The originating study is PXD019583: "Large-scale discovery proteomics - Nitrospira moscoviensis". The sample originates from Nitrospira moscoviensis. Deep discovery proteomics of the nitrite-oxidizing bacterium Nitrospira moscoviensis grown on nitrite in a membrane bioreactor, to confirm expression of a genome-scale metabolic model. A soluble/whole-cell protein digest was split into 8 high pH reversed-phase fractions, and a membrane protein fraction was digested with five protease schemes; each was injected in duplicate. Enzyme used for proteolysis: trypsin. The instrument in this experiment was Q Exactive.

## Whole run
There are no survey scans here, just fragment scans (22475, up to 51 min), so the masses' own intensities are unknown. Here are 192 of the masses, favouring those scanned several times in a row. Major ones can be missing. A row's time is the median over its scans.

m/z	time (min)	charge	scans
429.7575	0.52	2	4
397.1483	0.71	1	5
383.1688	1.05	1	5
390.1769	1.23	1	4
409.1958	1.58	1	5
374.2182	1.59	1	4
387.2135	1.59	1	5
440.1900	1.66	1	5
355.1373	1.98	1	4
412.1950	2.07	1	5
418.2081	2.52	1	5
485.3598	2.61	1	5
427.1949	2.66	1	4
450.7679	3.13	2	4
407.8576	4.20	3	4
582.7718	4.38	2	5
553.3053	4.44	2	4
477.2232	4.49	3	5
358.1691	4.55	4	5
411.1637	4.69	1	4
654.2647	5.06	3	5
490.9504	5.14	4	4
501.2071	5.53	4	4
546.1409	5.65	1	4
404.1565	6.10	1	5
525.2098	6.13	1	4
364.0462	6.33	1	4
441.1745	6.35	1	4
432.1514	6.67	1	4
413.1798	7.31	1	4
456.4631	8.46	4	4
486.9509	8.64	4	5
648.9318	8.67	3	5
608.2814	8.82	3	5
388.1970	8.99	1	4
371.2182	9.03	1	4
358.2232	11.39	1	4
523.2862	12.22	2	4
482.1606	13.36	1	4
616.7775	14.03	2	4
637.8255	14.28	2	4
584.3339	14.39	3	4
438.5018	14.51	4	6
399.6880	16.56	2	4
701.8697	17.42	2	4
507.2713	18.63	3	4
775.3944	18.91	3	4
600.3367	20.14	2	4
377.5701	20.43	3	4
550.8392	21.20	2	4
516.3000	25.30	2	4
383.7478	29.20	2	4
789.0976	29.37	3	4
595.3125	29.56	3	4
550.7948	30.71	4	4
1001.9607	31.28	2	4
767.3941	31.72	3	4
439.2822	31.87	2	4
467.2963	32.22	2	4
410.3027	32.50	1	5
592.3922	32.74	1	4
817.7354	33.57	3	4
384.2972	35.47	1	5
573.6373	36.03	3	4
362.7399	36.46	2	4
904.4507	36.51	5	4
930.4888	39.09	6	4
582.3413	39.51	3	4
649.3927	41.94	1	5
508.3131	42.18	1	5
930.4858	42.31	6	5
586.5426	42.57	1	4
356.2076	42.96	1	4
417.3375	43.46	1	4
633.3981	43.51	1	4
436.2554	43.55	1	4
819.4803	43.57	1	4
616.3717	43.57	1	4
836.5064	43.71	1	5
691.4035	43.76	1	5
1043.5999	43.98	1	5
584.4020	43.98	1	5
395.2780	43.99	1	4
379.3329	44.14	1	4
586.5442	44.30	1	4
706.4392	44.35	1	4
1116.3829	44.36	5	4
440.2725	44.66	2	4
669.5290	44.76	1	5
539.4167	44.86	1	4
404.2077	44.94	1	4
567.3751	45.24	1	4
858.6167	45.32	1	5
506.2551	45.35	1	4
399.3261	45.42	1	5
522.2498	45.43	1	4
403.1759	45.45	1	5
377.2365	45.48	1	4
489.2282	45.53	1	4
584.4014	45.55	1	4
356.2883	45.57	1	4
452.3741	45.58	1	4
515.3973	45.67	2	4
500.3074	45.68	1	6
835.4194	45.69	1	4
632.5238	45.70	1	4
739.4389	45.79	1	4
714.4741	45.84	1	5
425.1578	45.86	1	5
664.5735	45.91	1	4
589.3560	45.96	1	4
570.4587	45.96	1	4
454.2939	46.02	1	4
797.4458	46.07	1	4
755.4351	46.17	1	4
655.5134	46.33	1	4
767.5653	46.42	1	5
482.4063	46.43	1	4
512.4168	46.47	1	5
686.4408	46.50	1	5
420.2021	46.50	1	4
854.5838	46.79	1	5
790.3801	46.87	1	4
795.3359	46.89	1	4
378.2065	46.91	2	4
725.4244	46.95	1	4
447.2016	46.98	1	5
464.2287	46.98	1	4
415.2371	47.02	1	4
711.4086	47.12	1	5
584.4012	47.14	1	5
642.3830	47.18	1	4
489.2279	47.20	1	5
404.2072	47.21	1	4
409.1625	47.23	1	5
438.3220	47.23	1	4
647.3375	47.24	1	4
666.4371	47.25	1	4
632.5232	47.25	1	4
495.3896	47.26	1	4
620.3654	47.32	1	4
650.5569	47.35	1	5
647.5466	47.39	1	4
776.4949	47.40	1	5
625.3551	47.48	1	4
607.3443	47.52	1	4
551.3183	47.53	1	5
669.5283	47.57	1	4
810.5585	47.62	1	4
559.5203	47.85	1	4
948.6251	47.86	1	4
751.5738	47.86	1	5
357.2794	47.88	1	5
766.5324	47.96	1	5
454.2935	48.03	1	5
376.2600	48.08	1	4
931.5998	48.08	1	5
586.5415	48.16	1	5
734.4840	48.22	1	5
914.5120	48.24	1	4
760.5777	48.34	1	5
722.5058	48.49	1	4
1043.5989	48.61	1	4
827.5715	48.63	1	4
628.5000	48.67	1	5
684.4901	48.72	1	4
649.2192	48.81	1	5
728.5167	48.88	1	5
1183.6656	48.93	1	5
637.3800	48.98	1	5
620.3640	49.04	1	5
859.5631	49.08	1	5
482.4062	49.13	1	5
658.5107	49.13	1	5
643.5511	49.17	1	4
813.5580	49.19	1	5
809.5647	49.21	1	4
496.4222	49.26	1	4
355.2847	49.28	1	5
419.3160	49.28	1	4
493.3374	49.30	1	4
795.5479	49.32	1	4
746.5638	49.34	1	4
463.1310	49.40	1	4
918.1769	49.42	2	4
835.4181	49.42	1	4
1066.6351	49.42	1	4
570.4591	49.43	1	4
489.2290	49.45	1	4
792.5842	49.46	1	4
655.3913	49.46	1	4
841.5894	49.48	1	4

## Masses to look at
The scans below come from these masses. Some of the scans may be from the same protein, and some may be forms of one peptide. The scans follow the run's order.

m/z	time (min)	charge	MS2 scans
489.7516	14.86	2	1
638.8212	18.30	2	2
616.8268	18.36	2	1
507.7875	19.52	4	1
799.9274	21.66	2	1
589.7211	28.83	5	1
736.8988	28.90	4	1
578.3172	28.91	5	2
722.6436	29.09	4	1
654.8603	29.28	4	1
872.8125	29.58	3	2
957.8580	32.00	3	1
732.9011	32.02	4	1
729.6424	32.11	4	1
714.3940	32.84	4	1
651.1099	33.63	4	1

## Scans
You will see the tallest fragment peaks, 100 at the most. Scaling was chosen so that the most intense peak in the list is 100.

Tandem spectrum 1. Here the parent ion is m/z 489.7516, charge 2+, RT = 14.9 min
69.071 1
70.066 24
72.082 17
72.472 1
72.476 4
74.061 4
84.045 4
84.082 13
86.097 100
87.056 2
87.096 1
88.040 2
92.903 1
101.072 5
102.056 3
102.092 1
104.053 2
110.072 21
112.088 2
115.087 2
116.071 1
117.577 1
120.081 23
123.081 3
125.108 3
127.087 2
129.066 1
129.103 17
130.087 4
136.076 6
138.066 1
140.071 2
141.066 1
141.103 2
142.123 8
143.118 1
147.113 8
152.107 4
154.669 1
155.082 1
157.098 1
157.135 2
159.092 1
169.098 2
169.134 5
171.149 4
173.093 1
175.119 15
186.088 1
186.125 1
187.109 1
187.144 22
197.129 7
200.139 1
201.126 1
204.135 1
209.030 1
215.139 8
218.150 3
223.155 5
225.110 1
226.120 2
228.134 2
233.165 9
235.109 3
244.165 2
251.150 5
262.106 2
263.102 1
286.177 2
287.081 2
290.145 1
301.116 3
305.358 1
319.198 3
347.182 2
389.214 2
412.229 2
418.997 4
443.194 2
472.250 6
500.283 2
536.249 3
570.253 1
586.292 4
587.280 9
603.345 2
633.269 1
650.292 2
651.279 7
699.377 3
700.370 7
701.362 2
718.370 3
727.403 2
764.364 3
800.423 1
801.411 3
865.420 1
Explained peaks: 175.119 -> y1 | 290.145 -> y2 | 389.214 -> y3 | 536.249 -> y4 | 651.279 -> y5 | 764.364 -> y6 | 865.420 -> y7 | 215.139 -> b2 | 472.250 -> y4-64 | 587.280 -> y5-64 | 633.269 -> y5-18 | 801.411 -> y7-64 | 197.129 -> b2-18 | 187.144 -> a2 | 72.082 -> immonium V | 74.061 -> immonium T | 86.097 -> immonium L/I | 88.040 -> immonium D | 104.053 -> immonium M | 112.088 -> immonium R-17
Possible peptides:
1. LTIN(deam)M(ox)VDR, highly likely
Protein: OmpA-like domain-containing protein (NITMOv2_2507, A0A0K2GD97)

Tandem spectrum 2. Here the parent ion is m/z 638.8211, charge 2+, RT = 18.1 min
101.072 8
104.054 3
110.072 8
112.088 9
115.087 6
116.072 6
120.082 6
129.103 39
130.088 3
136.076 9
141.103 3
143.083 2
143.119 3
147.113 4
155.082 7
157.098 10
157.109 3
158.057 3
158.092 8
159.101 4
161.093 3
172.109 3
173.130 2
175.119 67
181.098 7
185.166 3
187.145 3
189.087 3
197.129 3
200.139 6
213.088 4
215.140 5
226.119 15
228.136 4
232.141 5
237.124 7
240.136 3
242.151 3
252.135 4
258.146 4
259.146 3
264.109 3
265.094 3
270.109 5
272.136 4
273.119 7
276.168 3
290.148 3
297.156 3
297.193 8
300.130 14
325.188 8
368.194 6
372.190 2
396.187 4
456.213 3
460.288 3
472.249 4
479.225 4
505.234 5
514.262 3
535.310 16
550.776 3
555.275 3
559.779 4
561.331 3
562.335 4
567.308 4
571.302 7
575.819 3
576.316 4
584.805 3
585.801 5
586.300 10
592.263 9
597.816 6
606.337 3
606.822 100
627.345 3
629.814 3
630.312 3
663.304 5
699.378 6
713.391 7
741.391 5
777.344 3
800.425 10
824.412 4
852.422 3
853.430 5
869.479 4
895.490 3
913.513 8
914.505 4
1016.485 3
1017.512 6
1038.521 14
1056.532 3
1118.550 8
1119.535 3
Explained peaks: 175.119 -> y1 | 290.148 -> y2 | 567.308 -> y9^2+ | 300.130 -> b2 | 514.262 -> b4 | 627.345 -> b5 | 741.391 -> b6 | 157.109 -> y1-18 | 158.092 -> y1-17 | 273.119 -> y2-17 | 372.190 -> y3-17 | 472.249 -> y4-64 | 699.378 -> y6-64 | 800.425 -> y7-64 | 913.513 -> y8-64 | 535.310 -> y9-64^2+ | 396.187 -> b3-17 | 1038.521 -> b9-64 | 272.136 -> a2 | 713.391 -> a6 | 606.822 -> precursor-64^2+ | 629.814 -> precursor-18^2+ | 630.312 -> precursor-17^2+ | 104.054 -> immonium M | 112.088 -> immonium R-17
Possible peptides:
1. (fo)-DRLTINM(ox)VDR, highly likely
Protein: OmpA-like domain-containing protein (NITMOv2_2507, A0A0K2GD97)

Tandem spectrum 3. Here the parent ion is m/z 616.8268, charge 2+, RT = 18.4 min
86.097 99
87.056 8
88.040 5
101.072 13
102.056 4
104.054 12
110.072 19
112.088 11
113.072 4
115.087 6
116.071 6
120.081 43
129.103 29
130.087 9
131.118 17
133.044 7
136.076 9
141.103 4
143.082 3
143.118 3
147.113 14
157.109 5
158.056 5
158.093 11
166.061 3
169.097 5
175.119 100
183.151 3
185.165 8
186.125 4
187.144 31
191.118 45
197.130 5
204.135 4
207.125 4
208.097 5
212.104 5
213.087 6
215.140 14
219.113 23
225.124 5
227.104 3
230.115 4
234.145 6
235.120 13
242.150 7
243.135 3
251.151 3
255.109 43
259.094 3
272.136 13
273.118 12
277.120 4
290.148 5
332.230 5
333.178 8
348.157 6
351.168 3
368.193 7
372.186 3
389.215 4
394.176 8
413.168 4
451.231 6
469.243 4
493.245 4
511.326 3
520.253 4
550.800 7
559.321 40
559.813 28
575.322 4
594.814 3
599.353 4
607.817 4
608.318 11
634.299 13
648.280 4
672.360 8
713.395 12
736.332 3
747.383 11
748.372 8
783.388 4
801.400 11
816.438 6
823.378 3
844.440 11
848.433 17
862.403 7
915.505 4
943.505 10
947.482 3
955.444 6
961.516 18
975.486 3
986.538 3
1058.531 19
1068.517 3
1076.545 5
Compared with scan 1, this peptide measures about 254.15 Da heavier. The peaks in common include that scan's y1, y2 and y3.
Explained peaks: 175.119 -> y1 | 290.148 -> y2 | 389.215 -> y3 | 520.253 -> y4 | 634.299 -> y5 | 747.383 -> y6 | 848.433 -> y7 | 961.516 -> y8 | 272.136 -> b2 | 599.353 -> b5 | 713.395 -> b6 | 844.440 -> b7 | 943.505 -> b8 | 1058.531 -> b9 | 157.109 -> y1-18 | 158.093 -> y1-17 | 273.118 -> y2-17 | 372.186 -> y3-17 | 550.800 -> y9-17^2+ | 255.109 -> b2-17 | 368.193 -> b3-17 | 469.243 -> b4-17 | 88.040 -> a1 | 816.438 -> a7 | 915.505 -> a8 | 607.817 -> precursor-18^2+ | 608.318 -> precursor-17^2+ | 187.144 -> internal LT-28 | 197.130 -> internal LT-18 | 215.140 -> internal LT | 86.097 -> immonium L/I | 87.056 -> immonium N | 104.054 -> immonium M | 112.088 -> immonium R-17
Possible peptides:
1. DRLTINMVDR, almost certain
Protein: OmpA-like domain-containing protein (NITMOv2_2507, A0A0K2GD97)

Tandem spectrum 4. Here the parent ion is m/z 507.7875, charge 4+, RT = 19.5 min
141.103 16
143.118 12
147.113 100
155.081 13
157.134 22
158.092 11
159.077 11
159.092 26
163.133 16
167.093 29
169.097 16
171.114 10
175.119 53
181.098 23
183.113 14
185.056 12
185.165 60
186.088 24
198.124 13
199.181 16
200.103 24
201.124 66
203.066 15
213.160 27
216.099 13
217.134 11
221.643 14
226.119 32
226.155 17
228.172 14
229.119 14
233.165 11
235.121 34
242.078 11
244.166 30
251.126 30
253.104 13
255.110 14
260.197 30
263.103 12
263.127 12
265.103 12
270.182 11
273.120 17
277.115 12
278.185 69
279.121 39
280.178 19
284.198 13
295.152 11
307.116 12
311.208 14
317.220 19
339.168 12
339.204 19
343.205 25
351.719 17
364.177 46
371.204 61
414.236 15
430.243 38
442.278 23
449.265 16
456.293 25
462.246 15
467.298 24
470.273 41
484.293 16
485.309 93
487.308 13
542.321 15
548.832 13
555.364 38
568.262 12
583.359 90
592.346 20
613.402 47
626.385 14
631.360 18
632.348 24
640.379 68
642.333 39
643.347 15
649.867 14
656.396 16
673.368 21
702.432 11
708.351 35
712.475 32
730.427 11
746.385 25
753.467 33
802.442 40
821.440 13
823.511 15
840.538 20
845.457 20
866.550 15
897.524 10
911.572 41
Explained peaks: 147.113 -> y1 | 260.197 -> y2 | 317.220 -> y3 | 485.309 -> y5 | 613.402 -> y6 | 712.475 -> y7 | 840.538 -> y8 | 911.572 -> y9 | 456.293 -> y9^2+ | 548.832 -> y11^2+ | 592.346 -> y12^2+ | 649.867 -> y13^2+ | 371.204 -> b3 | 470.273 -> b4 | 583.359 -> b5 | 730.427 -> b6 | 845.457 -> b7 | 823.511 -> y8-17 | 343.205 -> a3 | 442.278 -> a4 | 555.364 -> a5 | 702.432 -> a6 | 226.119 -> internal PAG | 255.110 -> internal SGQ-18 | 273.120 -> internal SGQ | 339.204 -> internal PAGL | 484.293 -> internal DRVL
Possible peptides:
1. VDRVLFDSGQAQVKPAGLK, almost certain
Protein: OmpA-like domain-containing protein (NITMOv2_2507, A0A0K2GD97)

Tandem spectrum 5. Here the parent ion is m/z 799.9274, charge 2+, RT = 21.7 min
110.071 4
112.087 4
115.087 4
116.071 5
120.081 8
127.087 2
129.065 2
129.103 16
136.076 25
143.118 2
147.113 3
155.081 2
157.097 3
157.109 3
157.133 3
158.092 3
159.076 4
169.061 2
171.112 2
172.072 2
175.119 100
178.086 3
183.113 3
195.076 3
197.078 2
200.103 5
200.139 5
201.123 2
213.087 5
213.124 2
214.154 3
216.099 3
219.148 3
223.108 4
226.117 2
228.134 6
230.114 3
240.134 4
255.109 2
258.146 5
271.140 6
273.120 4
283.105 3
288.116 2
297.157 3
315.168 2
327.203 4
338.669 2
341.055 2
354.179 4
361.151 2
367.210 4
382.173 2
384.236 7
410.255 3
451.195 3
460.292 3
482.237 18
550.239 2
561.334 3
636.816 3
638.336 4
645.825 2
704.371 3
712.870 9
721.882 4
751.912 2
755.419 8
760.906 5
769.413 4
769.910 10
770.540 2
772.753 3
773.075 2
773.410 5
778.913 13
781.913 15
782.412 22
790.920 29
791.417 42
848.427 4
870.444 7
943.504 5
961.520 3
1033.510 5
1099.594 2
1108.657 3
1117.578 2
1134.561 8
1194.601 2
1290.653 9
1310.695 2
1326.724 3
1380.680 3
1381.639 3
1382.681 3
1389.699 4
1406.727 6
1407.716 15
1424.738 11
Against scan 3, the neutral mass is about 366.20 Da heavier. The peaks in common include scan 3's y1, y7 and y8. Moved by the same mass: scan 3's b2 to 638.336 (b5 here), b9 to 1424.738 (b12 here).
Explained peaks: 175.119 -> y1 | 848.427 -> y7 | 961.520 -> y8 | 367.210 -> b3 | 482.237 -> b4 | 638.336 -> b5 | 1424.738 -> b12 | 712.870 -> b12^2+ | 157.109 -> y1-18 | 158.092 -> y1-17 | 273.120 -> y2-17 | 943.504 -> y8-18 | 1099.594 -> y9-18 | 1406.727 -> b12-18 | 1407.716 -> b12-17 | 183.113 -> a2 | 790.920 -> precursor-18^2+ | 791.417 -> precursor-17^2+ | 200.139 -> internal IN-28 | 228.134 -> internal IN | 112.087 -> immonium R-17
Possible peptides:
1. (pyro)-QVRDRLTINMVDR, highly likely
Protein: OmpA-like domain-containing protein (NITMOv2_2507, A0A0K2GD97)

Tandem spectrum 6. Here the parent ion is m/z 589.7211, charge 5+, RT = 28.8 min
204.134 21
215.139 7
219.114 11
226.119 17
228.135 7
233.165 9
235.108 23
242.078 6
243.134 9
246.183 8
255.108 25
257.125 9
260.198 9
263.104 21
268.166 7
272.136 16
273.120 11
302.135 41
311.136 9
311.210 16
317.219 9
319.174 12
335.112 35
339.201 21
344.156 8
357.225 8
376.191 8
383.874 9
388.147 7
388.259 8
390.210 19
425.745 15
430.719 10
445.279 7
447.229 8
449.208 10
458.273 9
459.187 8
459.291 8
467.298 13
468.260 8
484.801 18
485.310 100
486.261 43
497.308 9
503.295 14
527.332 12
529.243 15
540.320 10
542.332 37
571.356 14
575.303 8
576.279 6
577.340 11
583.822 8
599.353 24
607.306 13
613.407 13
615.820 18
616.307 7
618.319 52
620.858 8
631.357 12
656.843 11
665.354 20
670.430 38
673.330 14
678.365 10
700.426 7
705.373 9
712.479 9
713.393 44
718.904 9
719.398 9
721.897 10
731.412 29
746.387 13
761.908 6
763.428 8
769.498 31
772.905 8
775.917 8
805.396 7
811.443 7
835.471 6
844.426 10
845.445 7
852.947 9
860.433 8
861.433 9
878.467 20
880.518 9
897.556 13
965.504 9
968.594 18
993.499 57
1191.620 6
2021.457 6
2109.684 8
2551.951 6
Against scan 4, the neutral mass is about 916.45 Da heavier. Shared peaks include scan 4's y2, y3 and y5.
Explained peaks: 260.198 -> y2 | 317.219 -> y3 | 388.259 -> y4 | 485.310 -> y5 | 670.430 -> y6 | 769.498 -> y7 | 897.556 -> y8 | 968.594 -> y9 | 484.801 -> y9^2+ | 577.340 -> y11^2+ | 620.858 -> y12^2+ | 678.365 -> y13^2+ | 272.136 -> b2 | 599.353 -> b5 | 713.393 -> b6 | 860.433 -> b7 | 430.719 -> b7^2+ | 615.820 -> b10^2+ | 665.354 -> b11^2+ | 721.897 -> b12^2+ | 852.947 -> b14^2+ | 540.320 -> y10-17^2+ | 255.108 -> b2-17 | 468.260 -> b4-18 | 607.306 -> b10-17^2+ | 656.843 -> b11-17^2+ | 844.426 -> b14-17^2+ | 357.225 -> a3 | 571.356 -> a5 | 226.119 -> internal PAG | 257.125 -> internal GQA | 273.120 -> internal SGQ | 344.156 -> internal SGQA | 376.191 -> internal LFD | 388.147 -> internal DSGQ
Possible peptides:
1. DRLTINM(ox)VDRVLFDSGQAQVK(cam)PAGLK, more likely than not
Protein: OmpA-like domain-containing protein (NITMOv2_2507, A0A0K2GD97), if the peptide is right

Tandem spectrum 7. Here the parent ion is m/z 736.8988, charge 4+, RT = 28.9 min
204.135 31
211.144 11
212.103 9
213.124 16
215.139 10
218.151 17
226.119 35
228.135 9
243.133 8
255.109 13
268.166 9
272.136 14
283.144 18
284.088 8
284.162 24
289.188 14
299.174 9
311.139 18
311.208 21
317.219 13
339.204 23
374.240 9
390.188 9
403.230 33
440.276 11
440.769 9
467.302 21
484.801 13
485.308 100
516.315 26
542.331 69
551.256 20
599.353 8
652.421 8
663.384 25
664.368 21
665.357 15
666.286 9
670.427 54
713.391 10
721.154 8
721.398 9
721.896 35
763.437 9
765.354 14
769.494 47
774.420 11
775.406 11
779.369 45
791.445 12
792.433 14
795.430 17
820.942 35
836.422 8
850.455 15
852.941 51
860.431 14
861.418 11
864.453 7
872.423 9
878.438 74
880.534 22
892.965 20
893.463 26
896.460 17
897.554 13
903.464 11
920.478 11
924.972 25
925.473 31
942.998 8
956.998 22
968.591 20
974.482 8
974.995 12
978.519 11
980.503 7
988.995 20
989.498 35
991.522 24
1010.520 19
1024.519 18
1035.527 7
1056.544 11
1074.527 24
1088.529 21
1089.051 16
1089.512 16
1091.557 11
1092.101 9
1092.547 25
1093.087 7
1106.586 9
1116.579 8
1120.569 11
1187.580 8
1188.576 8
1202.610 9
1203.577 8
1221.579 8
Explained peaks: no ion series assigned
Possible peptides: no reliable match

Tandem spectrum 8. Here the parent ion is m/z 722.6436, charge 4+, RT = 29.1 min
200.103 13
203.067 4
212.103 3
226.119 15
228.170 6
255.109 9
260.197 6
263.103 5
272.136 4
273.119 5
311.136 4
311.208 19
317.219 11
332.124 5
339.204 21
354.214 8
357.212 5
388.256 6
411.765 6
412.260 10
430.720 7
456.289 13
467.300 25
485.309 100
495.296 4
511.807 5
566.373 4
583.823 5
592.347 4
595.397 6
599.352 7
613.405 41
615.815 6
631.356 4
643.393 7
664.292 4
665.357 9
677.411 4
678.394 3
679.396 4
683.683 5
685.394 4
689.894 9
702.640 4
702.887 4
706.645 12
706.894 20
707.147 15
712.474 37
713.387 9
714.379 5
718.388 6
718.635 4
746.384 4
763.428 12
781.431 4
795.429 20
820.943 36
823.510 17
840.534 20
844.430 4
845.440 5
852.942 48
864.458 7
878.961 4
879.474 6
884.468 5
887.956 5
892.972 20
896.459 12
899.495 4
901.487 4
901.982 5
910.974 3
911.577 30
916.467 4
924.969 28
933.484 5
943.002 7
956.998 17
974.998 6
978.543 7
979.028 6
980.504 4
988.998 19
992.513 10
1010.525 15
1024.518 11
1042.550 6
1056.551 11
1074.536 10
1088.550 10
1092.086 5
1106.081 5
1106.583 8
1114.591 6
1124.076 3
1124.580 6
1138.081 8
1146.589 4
Compared with scan 4, this peptide measures about 859.42 Da heavier. The peaks in common include scan 4's y3, y5, y6, y7, y8, y9, y9^2+ and y12^2+.
Explained peaks: 260.197 -> y2 | 317.219 -> y3 | 388.256 -> y4 | 485.309 -> y5 | 613.405 -> y6 | 712.474 -> y7 | 840.534 -> y8 | 911.577 -> y9 | 456.289 -> y9^2+ | 592.347 -> y12^2+ | 272.136 -> b2 | 599.352 -> b5 | 430.720 -> b7^2+ | 1074.536 -> b9 | 615.815 -> b10^2+ | 665.357 -> b11^2+ | 795.429 -> b13^2+ | 852.942 -> b14^2+ | 896.459 -> b15^2+ | 924.969 -> b16^2+ | 988.998 -> b17^2+ | 1024.518 -> b18^2+ | 1088.550 -> b19^2+ | 1138.081 -> b20^2+ | 823.510 -> y8-17 | 412.260 -> y8-17^2+ | 511.807 -> y10-17^2+ | 255.109 -> b2-17 | 1010.525 -> b9-64 | 844.430 -> b14-17^2+ | 706.645 -> precursor-64^4+ | 718.388 -> precursor-17^4+ | 200.103 -> internal QA | 203.067 -> internal DS | 226.119 -> internal PAG | 228.170 -> internal VK | 263.103 -> internal FD | 273.119 -> internal SGQ | 339.204 -> internal PAGL | 354.214 -> internal KPAG | 706.894 -> precursor-64^4+ isotope | 707.147 -> precursor-64^4+ 2nd isotope | 718.635 -> precursor-17^4+ isotope
Possible peptides:
1. DRLTINM(ox)VDRVLFDSGQAQVKPAGLK, almost certain
Protein: OmpA-like domain-containing protein (NITMOv2_2507, A0A0K2GD97)

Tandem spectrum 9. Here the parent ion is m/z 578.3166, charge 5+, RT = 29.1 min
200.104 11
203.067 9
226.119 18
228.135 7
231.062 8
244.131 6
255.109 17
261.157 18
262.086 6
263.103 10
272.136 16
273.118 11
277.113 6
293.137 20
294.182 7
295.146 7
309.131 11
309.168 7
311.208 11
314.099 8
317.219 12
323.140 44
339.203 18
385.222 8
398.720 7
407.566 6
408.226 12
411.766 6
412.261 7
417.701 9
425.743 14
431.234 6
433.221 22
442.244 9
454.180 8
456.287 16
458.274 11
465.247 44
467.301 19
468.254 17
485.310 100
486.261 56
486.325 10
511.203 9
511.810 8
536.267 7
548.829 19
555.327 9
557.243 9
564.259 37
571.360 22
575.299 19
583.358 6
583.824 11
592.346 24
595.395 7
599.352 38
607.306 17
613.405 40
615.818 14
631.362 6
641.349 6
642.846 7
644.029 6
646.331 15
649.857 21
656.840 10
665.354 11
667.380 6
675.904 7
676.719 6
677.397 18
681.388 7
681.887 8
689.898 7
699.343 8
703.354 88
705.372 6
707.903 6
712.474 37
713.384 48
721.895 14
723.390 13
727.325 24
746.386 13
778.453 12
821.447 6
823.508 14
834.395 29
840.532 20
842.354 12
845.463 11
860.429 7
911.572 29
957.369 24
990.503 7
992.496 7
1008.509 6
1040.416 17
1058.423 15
Same neutral mass as scan 8, in a different charge state and at about the same time. Shared peaks include that scan's y3, y5, y6, y7, y8, y9, y9^2+ and y12^2+.
Explained peaks: 317.219 -> y3 | 485.310 -> y5 | 613.405 -> y6 | 712.474 -> y7 | 840.532 -> y8 | 911.572 -> y9 | 456.287 -> y9^2+ | 548.829 -> y11^2+ | 592.346 -> y12^2+ | 649.857 -> y13^2+ | 723.390 -> y14^2+ | 676.719 -> y19^3+ | 272.136 -> b2 | 385.222 -> b3 | 486.261 -> b4 | 599.352 -> b5 | 860.429 -> b7 | 615.818 -> b10^2+ | 665.354 -> b11^2+ | 721.895 -> b12^2+ | 823.508 -> y8-17 | 412.261 -> y8-17^2+ | 511.810 -> y10-17^2+ | 583.824 -> y12-17^2+ | 641.349 -> y13-17^2+ | 255.109 -> b2-17 | 468.254 -> b4-18 | 607.306 -> b10-17^2+ | 656.840 -> b11-17^2+ | 458.274 -> a4 | 571.360 -> a5 | 200.104 -> internal QA | 203.067 -> internal DS | 226.119 -> internal PAG | 228.135 -> internal IN | 262.086 -> internal NM(ox) | 263.103 -> internal FD | 273.118 -> internal SGQ | 339.203 -> internal PAGL
Possible peptides:
1. DRLTINM(ox)VDRVLFDSGQAQVKPAGLK, almost certain
Protein: OmpA-like domain-containing protein (NITMOv2_2507, A0A0K2GD97)

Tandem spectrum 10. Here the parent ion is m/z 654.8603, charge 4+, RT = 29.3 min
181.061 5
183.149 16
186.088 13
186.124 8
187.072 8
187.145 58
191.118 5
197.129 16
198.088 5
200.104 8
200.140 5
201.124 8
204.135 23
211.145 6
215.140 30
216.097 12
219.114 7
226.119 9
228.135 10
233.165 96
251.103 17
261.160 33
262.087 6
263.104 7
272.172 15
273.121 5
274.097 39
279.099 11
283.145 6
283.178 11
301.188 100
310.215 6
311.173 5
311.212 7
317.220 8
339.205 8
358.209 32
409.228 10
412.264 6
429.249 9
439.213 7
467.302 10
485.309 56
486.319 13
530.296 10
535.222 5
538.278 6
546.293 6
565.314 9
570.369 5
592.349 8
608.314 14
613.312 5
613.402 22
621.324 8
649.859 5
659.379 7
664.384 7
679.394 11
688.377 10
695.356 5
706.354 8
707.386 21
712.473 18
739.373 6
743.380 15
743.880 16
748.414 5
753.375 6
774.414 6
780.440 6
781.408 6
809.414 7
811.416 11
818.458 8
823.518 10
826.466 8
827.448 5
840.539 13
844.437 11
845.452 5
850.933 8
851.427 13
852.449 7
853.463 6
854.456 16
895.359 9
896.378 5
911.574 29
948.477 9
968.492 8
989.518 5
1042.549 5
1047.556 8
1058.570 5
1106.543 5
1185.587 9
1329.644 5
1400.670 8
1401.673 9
Against scan 8, this peptide measures about 271.13 Da lighter. Shared peaks include that scan's y3, y5, y6, y7, y8, y9 and y12^2+.
Explained peaks: 317.220 -> y3 | 485.309 -> y5 | 613.402 -> y6 | 712.473 -> y7 | 840.539 -> y8 | 911.574 -> y9 | 592.349 -> y12^2+ | 649.859 -> y13^2+ | 215.140 -> b2 | 688.377 -> b6 | 1058.570 -> b9 | 823.518 -> y8-17 | 197.129 -> b2-18 | 310.215 -> b3-18 | 844.437 -> b15-18^2+ | 187.145 -> a2 | 226.119 -> internal PAG | 273.121 -> internal SGQ | 339.205 -> internal PAGL
Possible peptides:
1. LTINM(ox)VDRVLFDSGQAQVKPAGLK, highly likely
Protein: OmpA-like domain-containing protein (NITMOv2_2507, A0A0K2GD97)

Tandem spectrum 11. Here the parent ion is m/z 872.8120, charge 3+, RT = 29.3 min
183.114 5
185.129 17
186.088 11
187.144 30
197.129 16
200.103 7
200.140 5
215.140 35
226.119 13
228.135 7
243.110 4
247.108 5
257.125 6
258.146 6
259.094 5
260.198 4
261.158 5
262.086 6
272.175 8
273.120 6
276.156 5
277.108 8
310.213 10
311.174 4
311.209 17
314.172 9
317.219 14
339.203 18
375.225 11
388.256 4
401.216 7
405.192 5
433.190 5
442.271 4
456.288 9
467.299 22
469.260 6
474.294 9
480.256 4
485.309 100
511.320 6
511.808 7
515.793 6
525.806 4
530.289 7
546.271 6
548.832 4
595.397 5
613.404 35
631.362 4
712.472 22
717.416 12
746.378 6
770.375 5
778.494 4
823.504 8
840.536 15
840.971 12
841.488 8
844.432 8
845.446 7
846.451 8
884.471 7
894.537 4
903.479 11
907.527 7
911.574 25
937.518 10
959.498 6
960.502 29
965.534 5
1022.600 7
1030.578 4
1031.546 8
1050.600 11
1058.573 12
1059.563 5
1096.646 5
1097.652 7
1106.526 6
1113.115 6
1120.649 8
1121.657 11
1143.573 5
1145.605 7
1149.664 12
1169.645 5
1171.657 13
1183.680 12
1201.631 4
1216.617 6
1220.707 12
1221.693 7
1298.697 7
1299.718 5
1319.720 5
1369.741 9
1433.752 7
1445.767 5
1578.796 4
Same neutral mass as scan 10, at another charge and at about the same time. Recurring here: that scan's b2, b9, y3, y5, y6, y7, y8 and y9.
Explained peaks: 260.198 -> y2 | 317.219 -> y3 | 388.256 -> y4 | 485.309 -> y5 | 613.404 -> y6 | 712.472 -> y7 | 840.536 -> y8 | 911.574 -> y9 | 456.288 -> y9^2+ | 1096.646 -> y11 | 548.832 -> y11^2+ | 1183.680 -> y12 | 1298.697 -> y13 | 1445.767 -> y14 | 907.527 -> y17^2+ | 1201.631 -> y22^2+ | 215.140 -> b2 | 442.271 -> b4 | 959.498 -> b8 | 480.256 -> b8^2+ | 1058.573 -> b9 | 1171.657 -> b10 | 1433.752 -> b12 | 823.504 -> y8-17 | 894.537 -> y9-17 | 1022.600 -> y10-17 | 511.808 -> y10-17^2+ | 1169.645 -> y22-64^2+ | 197.129 -> b2-18 | 310.213 -> b3-18 | 844.432 -> b15-18^2+ | 187.144 -> a2 | 1030.578 -> a9 | 186.088 -> internal GQ | 200.103 -> internal QA | 200.140 -> internal IN-28 | 226.119 -> internal PAG | 228.135 -> internal IN | 257.125 -> internal GQA | 261.158 -> internal LF | 262.086 -> internal NM(ox) | 273.120 -> internal SGQ | 339.203 -> internal PAGL | 1097.652 -> y11 isotope
Possible peptides:
1. LTINM(ox)VDRVLFDSGQAQVKPAGLK, almost certain
Protein: OmpA-like domain-containing protein (NITMOv2_2507, A0A0K2GD97)

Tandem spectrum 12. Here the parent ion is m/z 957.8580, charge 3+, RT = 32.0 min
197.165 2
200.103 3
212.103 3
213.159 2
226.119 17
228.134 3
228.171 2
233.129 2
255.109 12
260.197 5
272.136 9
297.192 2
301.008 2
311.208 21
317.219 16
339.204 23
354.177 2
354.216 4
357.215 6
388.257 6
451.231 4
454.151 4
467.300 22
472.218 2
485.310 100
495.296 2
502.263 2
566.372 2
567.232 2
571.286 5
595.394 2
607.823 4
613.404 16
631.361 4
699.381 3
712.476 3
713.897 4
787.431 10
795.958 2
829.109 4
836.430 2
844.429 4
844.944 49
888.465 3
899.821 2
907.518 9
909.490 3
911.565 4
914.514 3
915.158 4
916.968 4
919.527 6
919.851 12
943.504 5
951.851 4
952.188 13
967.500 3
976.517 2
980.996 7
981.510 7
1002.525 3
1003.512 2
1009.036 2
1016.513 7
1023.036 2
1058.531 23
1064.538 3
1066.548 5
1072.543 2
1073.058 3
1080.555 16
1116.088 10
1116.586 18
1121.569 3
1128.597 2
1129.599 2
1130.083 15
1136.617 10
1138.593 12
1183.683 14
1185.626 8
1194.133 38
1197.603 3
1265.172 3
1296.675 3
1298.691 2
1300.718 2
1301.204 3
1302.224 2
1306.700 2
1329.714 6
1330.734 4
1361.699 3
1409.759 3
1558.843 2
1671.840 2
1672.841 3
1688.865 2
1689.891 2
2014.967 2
Against scan 8, the neutral mass is about 15.99 Da lighter. Shared peaks include that scan's b2, y2, y3, y4, y5, y6, y7 and y9. Moved by the same mass, divided by the ion's charge: that scan's b9 to 1058.531, b10^2+ to 607.823, b13^2+ to 787.431, b14^2+ to 844.944, b15^2+ to 888.465.
Explained peaks: 260.197 -> y2 | 317.219 -> y3 | 388.257 -> y4 | 485.310 -> y5 | 613.404 -> y6 | 712.476 -> y7 | 911.565 -> y9 | 1183.683 -> y12 | 1558.843 -> y15 | 907.518 -> y17^2+ | 1300.718 -> y24^2+ | 272.136 -> b2 | 844.429 -> b7 | 943.504 -> b8 | 1058.531 -> b9 | 607.823 -> b10^2+ | 713.897 -> b12^2+ | 787.431 -> b13^2+ | 1688.865 -> b14 | 844.944 -> b14^2+ | 888.465 -> b15^2+ | 916.968 -> b16^2+ | 980.996 -> b17^2+ | 1016.513 -> b18^2+ | 1080.555 -> b19^2+ | 1130.083 -> b20^2+ | 1194.133 -> b21^2+ | 1306.700 -> b24^2+ | 1128.597 -> y21-17^2+ | 255.109 -> b2-17 | 1197.603 -> b10-17 | 1296.675 -> b11-17 | 1409.759 -> b12-17 | 1671.840 -> b14-17 | 836.430 -> b14-17^2+ | 1121.569 -> b20-17^2+ | 1185.626 -> b21-17^2+ | 951.851 -> precursor-18^3+ | 952.188 -> precursor-17^3+ | 200.103 -> internal QA | 213.159 -> internal VL | 226.119 -> internal PAG | 228.134 -> internal IN | 228.171 -> internal VK | 297.192 -> internal KPA | 339.204 -> internal PAGL | 354.216 -> internal KPAG | 1672.841 -> b14-17 isotope
Possible peptides:
1. DRLTINMVDRVLFDSGQAQVKPAGLK, almost certain
Protein: OmpA-like domain-containing protein (NITMOv2_2507, A0A0K2GD97)

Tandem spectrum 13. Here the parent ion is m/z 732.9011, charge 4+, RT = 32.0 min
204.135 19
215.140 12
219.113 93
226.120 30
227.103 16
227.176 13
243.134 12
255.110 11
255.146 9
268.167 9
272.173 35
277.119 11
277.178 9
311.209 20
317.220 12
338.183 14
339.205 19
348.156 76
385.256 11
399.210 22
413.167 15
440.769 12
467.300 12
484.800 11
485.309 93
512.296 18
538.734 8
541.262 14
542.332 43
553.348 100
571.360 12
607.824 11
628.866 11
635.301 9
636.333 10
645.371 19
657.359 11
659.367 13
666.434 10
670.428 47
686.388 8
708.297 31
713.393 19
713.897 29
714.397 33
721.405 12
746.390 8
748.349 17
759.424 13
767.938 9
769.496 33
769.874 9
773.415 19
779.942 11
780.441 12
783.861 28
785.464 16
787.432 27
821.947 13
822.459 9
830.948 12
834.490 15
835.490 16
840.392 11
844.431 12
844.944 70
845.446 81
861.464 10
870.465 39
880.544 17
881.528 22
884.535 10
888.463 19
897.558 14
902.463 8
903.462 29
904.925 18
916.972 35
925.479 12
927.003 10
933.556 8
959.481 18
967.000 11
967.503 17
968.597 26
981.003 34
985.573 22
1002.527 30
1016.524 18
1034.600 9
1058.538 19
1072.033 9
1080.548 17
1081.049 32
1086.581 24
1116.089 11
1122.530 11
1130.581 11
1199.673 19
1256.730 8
Against scan 12, the neutral mass is about 57.02 Da heavier. The peaks in common include scan 12's b14^2+, b15^2+, b16^2+, b17^2+, b18^2+, b19^2+, y3 and y5. Shifted by that mass: that scan's y6 to 670.428, y7 to 769.496, y9 to 968.597.
Explained peaks: 317.220 -> y3 | 485.309 -> y5 | 670.428 -> y6 | 769.496 -> y7 | 385.256 -> y7^2+ | 897.558 -> y8 | 968.597 -> y9 | 484.800 -> y9^2+ | 713.393 -> b6 | 844.431 -> b7 | 1058.538 -> b9 | 607.824 -> b10^2+ | 657.359 -> b11^2+ | 713.897 -> b12^2+ | 787.432 -> b13^2+ | 844.944 -> b14^2+ | 888.463 -> b15^2+ | 916.972 -> b16^2+ | 981.003 -> b17^2+ | 1016.524 -> b18^2+ | 1080.548 -> b19^2+ | 440.769 -> y8-17^2+ | 255.110 -> b2-17 | 1072.033 -> b19-17^2+ | 226.120 -> internal PAG | 339.205 -> internal PAGL | 714.397 -> b12^2+ isotope | 845.446 -> b14^2+ isotope | 1081.049 -> b19^2+ isotope
Possible peptides:
1. DRLTINMVDRVLFDSGQAQVK(cam)PAGLK, more likely than not
Protein: OmpA-like domain-containing protein (NITMOv2_2507, A0A0K2GD97), if the peptide is right

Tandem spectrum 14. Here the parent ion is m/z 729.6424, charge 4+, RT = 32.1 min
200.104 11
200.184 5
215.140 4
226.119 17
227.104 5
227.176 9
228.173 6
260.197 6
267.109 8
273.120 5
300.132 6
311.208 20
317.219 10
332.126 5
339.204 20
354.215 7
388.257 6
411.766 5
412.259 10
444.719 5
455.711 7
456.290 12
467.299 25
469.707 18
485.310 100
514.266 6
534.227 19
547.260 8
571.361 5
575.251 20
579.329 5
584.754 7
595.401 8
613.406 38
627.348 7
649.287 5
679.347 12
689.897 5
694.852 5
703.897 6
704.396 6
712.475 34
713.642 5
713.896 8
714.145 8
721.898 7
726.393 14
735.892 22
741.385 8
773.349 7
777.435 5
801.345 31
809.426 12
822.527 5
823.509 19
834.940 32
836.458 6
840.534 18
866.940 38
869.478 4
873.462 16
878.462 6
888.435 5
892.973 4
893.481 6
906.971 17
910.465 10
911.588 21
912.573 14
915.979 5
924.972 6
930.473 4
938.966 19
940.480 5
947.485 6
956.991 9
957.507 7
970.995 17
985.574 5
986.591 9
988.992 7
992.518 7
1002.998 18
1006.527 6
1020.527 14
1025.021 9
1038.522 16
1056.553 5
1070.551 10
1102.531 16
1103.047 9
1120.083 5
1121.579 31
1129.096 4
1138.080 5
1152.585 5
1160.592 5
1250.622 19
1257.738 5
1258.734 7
Compared with scan 9, this peptide measures about 27.99 Da heavier. The peaks in common include that scan's y3, y5, y6, y7, y8 and y9^2+. Shifted by that mass, divided by the ion's charge: scan 9's b2 to 300.132, b4 to 514.266, b5 to 627.348, b7 to 888.435, b11^2+ to 679.347.
Explained peaks: 260.197 -> y2 | 317.219 -> y3 | 388.257 -> y4 | 485.310 -> y5 | 613.406 -> y6 | 712.475 -> y7 | 840.534 -> y8 | 456.290 -> y9^2+ | 300.132 -> b2 | 514.266 -> b4 | 627.348 -> b5 | 741.385 -> b6 | 888.435 -> b7 | 444.719 -> b7^2+ | 1102.531 -> b9 | 679.347 -> b11^2+ | 735.892 -> b12^2+ | 809.426 -> b13^2+ | 866.940 -> b14^2+ | 910.465 -> b15^2+ | 938.966 -> b16^2+ | 1002.998 -> b17^2+ | 1038.522 -> b18^2+ | 823.509 -> y8-17 | 412.259 -> y8-17^2+ | 713.642 -> precursor-64^4+ | 226.119 -> internal PAG | 273.120 -> internal SGQ | 339.204 -> internal PAGL | 354.215 -> internal KPAG | 713.896 -> precursor-64^4+ isotope | 714.145 -> precursor-64^4+ 2nd isotope
Possible peptides:
1. (fo)-DRLTINM(ox)VDRVLFDSGQAQVKPAGLK, more likely than not
Protein: OmpA-like domain-containing protein (NITMOv2_2507, A0A0K2GD97), if the peptide is right

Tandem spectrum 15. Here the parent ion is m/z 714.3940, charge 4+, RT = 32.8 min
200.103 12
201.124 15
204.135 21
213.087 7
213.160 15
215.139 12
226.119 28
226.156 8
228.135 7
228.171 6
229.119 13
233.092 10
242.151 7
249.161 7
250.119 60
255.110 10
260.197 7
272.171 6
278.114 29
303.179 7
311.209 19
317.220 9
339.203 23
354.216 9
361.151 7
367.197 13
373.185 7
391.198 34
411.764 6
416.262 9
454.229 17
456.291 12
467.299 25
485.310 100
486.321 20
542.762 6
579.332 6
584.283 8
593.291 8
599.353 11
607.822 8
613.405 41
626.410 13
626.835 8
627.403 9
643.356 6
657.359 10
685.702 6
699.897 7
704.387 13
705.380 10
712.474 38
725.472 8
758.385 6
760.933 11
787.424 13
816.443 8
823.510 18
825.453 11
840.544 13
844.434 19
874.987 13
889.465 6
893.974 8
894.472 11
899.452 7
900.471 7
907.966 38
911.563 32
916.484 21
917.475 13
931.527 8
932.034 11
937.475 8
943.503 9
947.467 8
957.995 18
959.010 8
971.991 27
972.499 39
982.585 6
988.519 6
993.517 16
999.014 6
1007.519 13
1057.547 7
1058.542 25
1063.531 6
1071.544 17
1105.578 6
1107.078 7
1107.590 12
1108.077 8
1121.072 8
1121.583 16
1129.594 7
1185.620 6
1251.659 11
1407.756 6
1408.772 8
Explained peaks: 260.197 -> y2 | 317.220 -> y3 | 485.310 -> y5 | 613.405 -> y6 | 712.474 -> y7 | 840.544 -> y8 | 911.563 -> y9 | 456.291 -> y9^2+ | 599.353 -> b5 | 844.434 -> b7 | 943.503 -> b8 | 1058.542 -> b9 | 607.822 -> b10^2+ | 657.359 -> b11^2+ | 787.424 -> b13^2+ | 972.499 -> b17^2+ | 1121.583 -> b20^2+ | 1185.620 -> b21^2+ | 823.510 -> y8-17 | 255.110 -> b2-17 | 1408.772 -> b12-18 | 705.380 -> b12-17^2+ | 907.966 -> b16-18^2+ | 999.014 -> b18-18^2+ | 1063.531 -> b19-17^2+ | 816.443 -> a7 | 226.119 -> internal PAG | 242.151 -> internal AGL | 339.203 -> internal PAGL | 354.216 -> internal KPAG
Possible peptides:
1. DRLTINMVDRVLFDSGQ(-nh3)AQVKPAGLK, less likely
Protein: OmpA-like domain-containing protein (NITMOv2_2507, A0A0K2GD97), if the peptide is right

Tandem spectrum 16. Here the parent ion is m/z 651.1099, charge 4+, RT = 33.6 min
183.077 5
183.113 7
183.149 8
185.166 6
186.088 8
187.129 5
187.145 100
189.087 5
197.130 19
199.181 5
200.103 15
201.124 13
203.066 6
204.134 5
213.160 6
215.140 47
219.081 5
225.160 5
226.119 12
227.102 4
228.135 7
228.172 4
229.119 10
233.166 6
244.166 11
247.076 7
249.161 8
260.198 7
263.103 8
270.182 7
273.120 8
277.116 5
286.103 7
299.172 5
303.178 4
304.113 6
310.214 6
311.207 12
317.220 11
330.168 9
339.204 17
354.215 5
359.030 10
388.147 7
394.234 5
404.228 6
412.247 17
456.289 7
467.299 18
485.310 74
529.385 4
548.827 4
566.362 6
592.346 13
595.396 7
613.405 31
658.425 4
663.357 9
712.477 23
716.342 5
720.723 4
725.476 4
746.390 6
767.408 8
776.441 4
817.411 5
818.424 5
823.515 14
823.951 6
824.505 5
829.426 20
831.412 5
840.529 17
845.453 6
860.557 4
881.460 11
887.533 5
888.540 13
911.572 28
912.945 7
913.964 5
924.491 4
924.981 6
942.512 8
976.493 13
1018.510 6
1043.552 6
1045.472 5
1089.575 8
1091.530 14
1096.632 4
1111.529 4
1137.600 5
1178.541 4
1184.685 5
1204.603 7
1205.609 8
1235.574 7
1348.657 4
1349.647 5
Against scan 10, this peptide measures about 15.00 Da lighter. Recurring here: that scan's b2, y3, y5, y6, y7, y8, y9 and y12^2+. Moved by the same mass: that scan's b9 to 1043.552.
Explained peaks: 260.198 -> y2 | 317.220 -> y3 | 485.310 -> y5 | 613.405 -> y6 | 712.477 -> y7 | 840.529 -> y8 | 911.572 -> y9 | 456.289 -> y9^2+ | 548.827 -> y11^2+ | 592.346 -> y12^2+ | 1137.600 -> y21^2+ | 215.140 -> b2 | 1043.552 -> b9 | 823.515 -> y8-17 | 197.130 -> b2-18 | 310.214 -> b3-18 | 187.145 -> a2 | 185.166 -> internal VL-28 | 186.088 -> internal GQ | 200.103 -> internal QA | 201.124 -> internal IN(deam)-28 | 203.066 -> internal DS | 213.160 -> internal VL | 219.081 -> internal N(deam)M-28 | 226.119 -> internal PAG | 228.135 -> internal QV | 228.172 -> internal VK | 229.119 -> internal IN(deam) | 247.076 -> internal N(deam)M | 263.103 -> internal FD | 273.120 -> internal SGQ | 299.172 -> internal AQV | 330.168 -> internal TIN(deam) | 339.204 -> internal PAGL | 354.215 -> internal KPAG | 388.147 -> internal DSGQ
Possible peptides:
1. LTIN(deam)MVDRVLFDSGQAQVKPAGLK, highly likely
Protein: OmpA-like domain-containing protein (NITMOv2_2507, A0A0K2GD97)

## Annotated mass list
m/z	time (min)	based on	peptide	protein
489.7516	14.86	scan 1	LTIN(deam)M(ox)VDR	OmpA-like domain-containing protein (A0A0K2GD97)
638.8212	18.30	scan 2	(fo)-DRLTINM(ox)VDR	OmpA-like domain-containing protein (A0A0K2GD97)
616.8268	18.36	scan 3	DRLTINMVDR	OmpA-like domain-containing protein (A0A0K2GD97)
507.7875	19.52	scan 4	VDRVLFDSGQAQVKPAGLK	OmpA-like domain-containing protein (A0A0K2GD97)
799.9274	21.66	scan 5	(pyro)-QVRDRLTINMVDR	OmpA-like domain-containing protein (A0A0K2GD97)
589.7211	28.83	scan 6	DRLTINM(ox)VDRVLFDSGQAQVK(cam)PAGLK (uncertain)	OmpA-like domain-containing protein (A0A0K2GD97), if the peptide is right
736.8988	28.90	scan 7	no label	-
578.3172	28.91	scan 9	DRLTINM(ox)VDRVLFDSGQAQVKPAGLK	OmpA-like domain-containing protein (A0A0K2GD97)
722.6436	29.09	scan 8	DRLTINM(ox)VDRVLFDSGQAQVKPAGLK	OmpA-like domain-containing protein (A0A0K2GD97)
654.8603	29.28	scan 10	LTINM(ox)VDRVLFDSGQAQVKPAGLK	OmpA-like domain-containing protein (A0A0K2GD97)
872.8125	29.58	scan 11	LTINM(ox)VDRVLFDSGQAQVKPAGLK	OmpA-like domain-containing protein (A0A0K2GD97)
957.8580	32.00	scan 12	DRLTINMVDRVLFDSGQAQVKPAGLK	OmpA-like domain-containing protein (A0A0K2GD97)
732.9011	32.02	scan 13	DRLTINMVDRVLFDSGQAQVK(cam)PAGLK (uncertain)	OmpA-like domain-containing protein (A0A0K2GD97), if the peptide is right
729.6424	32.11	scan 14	(fo)-DRLTINM(ox)VDRVLFDSGQAQVKPAGLK (uncertain)	OmpA-like domain-containing protein (A0A0K2GD97), if the peptide is right
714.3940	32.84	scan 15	DRLTINMVDRVLFDSGQ(-nh3)AQVKPAGLK (only a guess)	OmpA-like domain-containing protein (A0A0K2GD97), if the peptide is right
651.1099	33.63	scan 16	LTIN(deam)MVDRVLFDSGQAQVKPAGLK	OmpA-like domain-containing protein (A0A0K2GD97)

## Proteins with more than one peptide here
- Scans 1, 2, 3, 4, 5, 8, 9, 10, 11, 12 and 16: 6 peptides of OmpA-like domain-containing protein (NITMOv2_2507, A0A0K2GD97). These scans cover residues 377-405 of its 513 residues. Scans 6, 13, 14 and 15 may belong here too.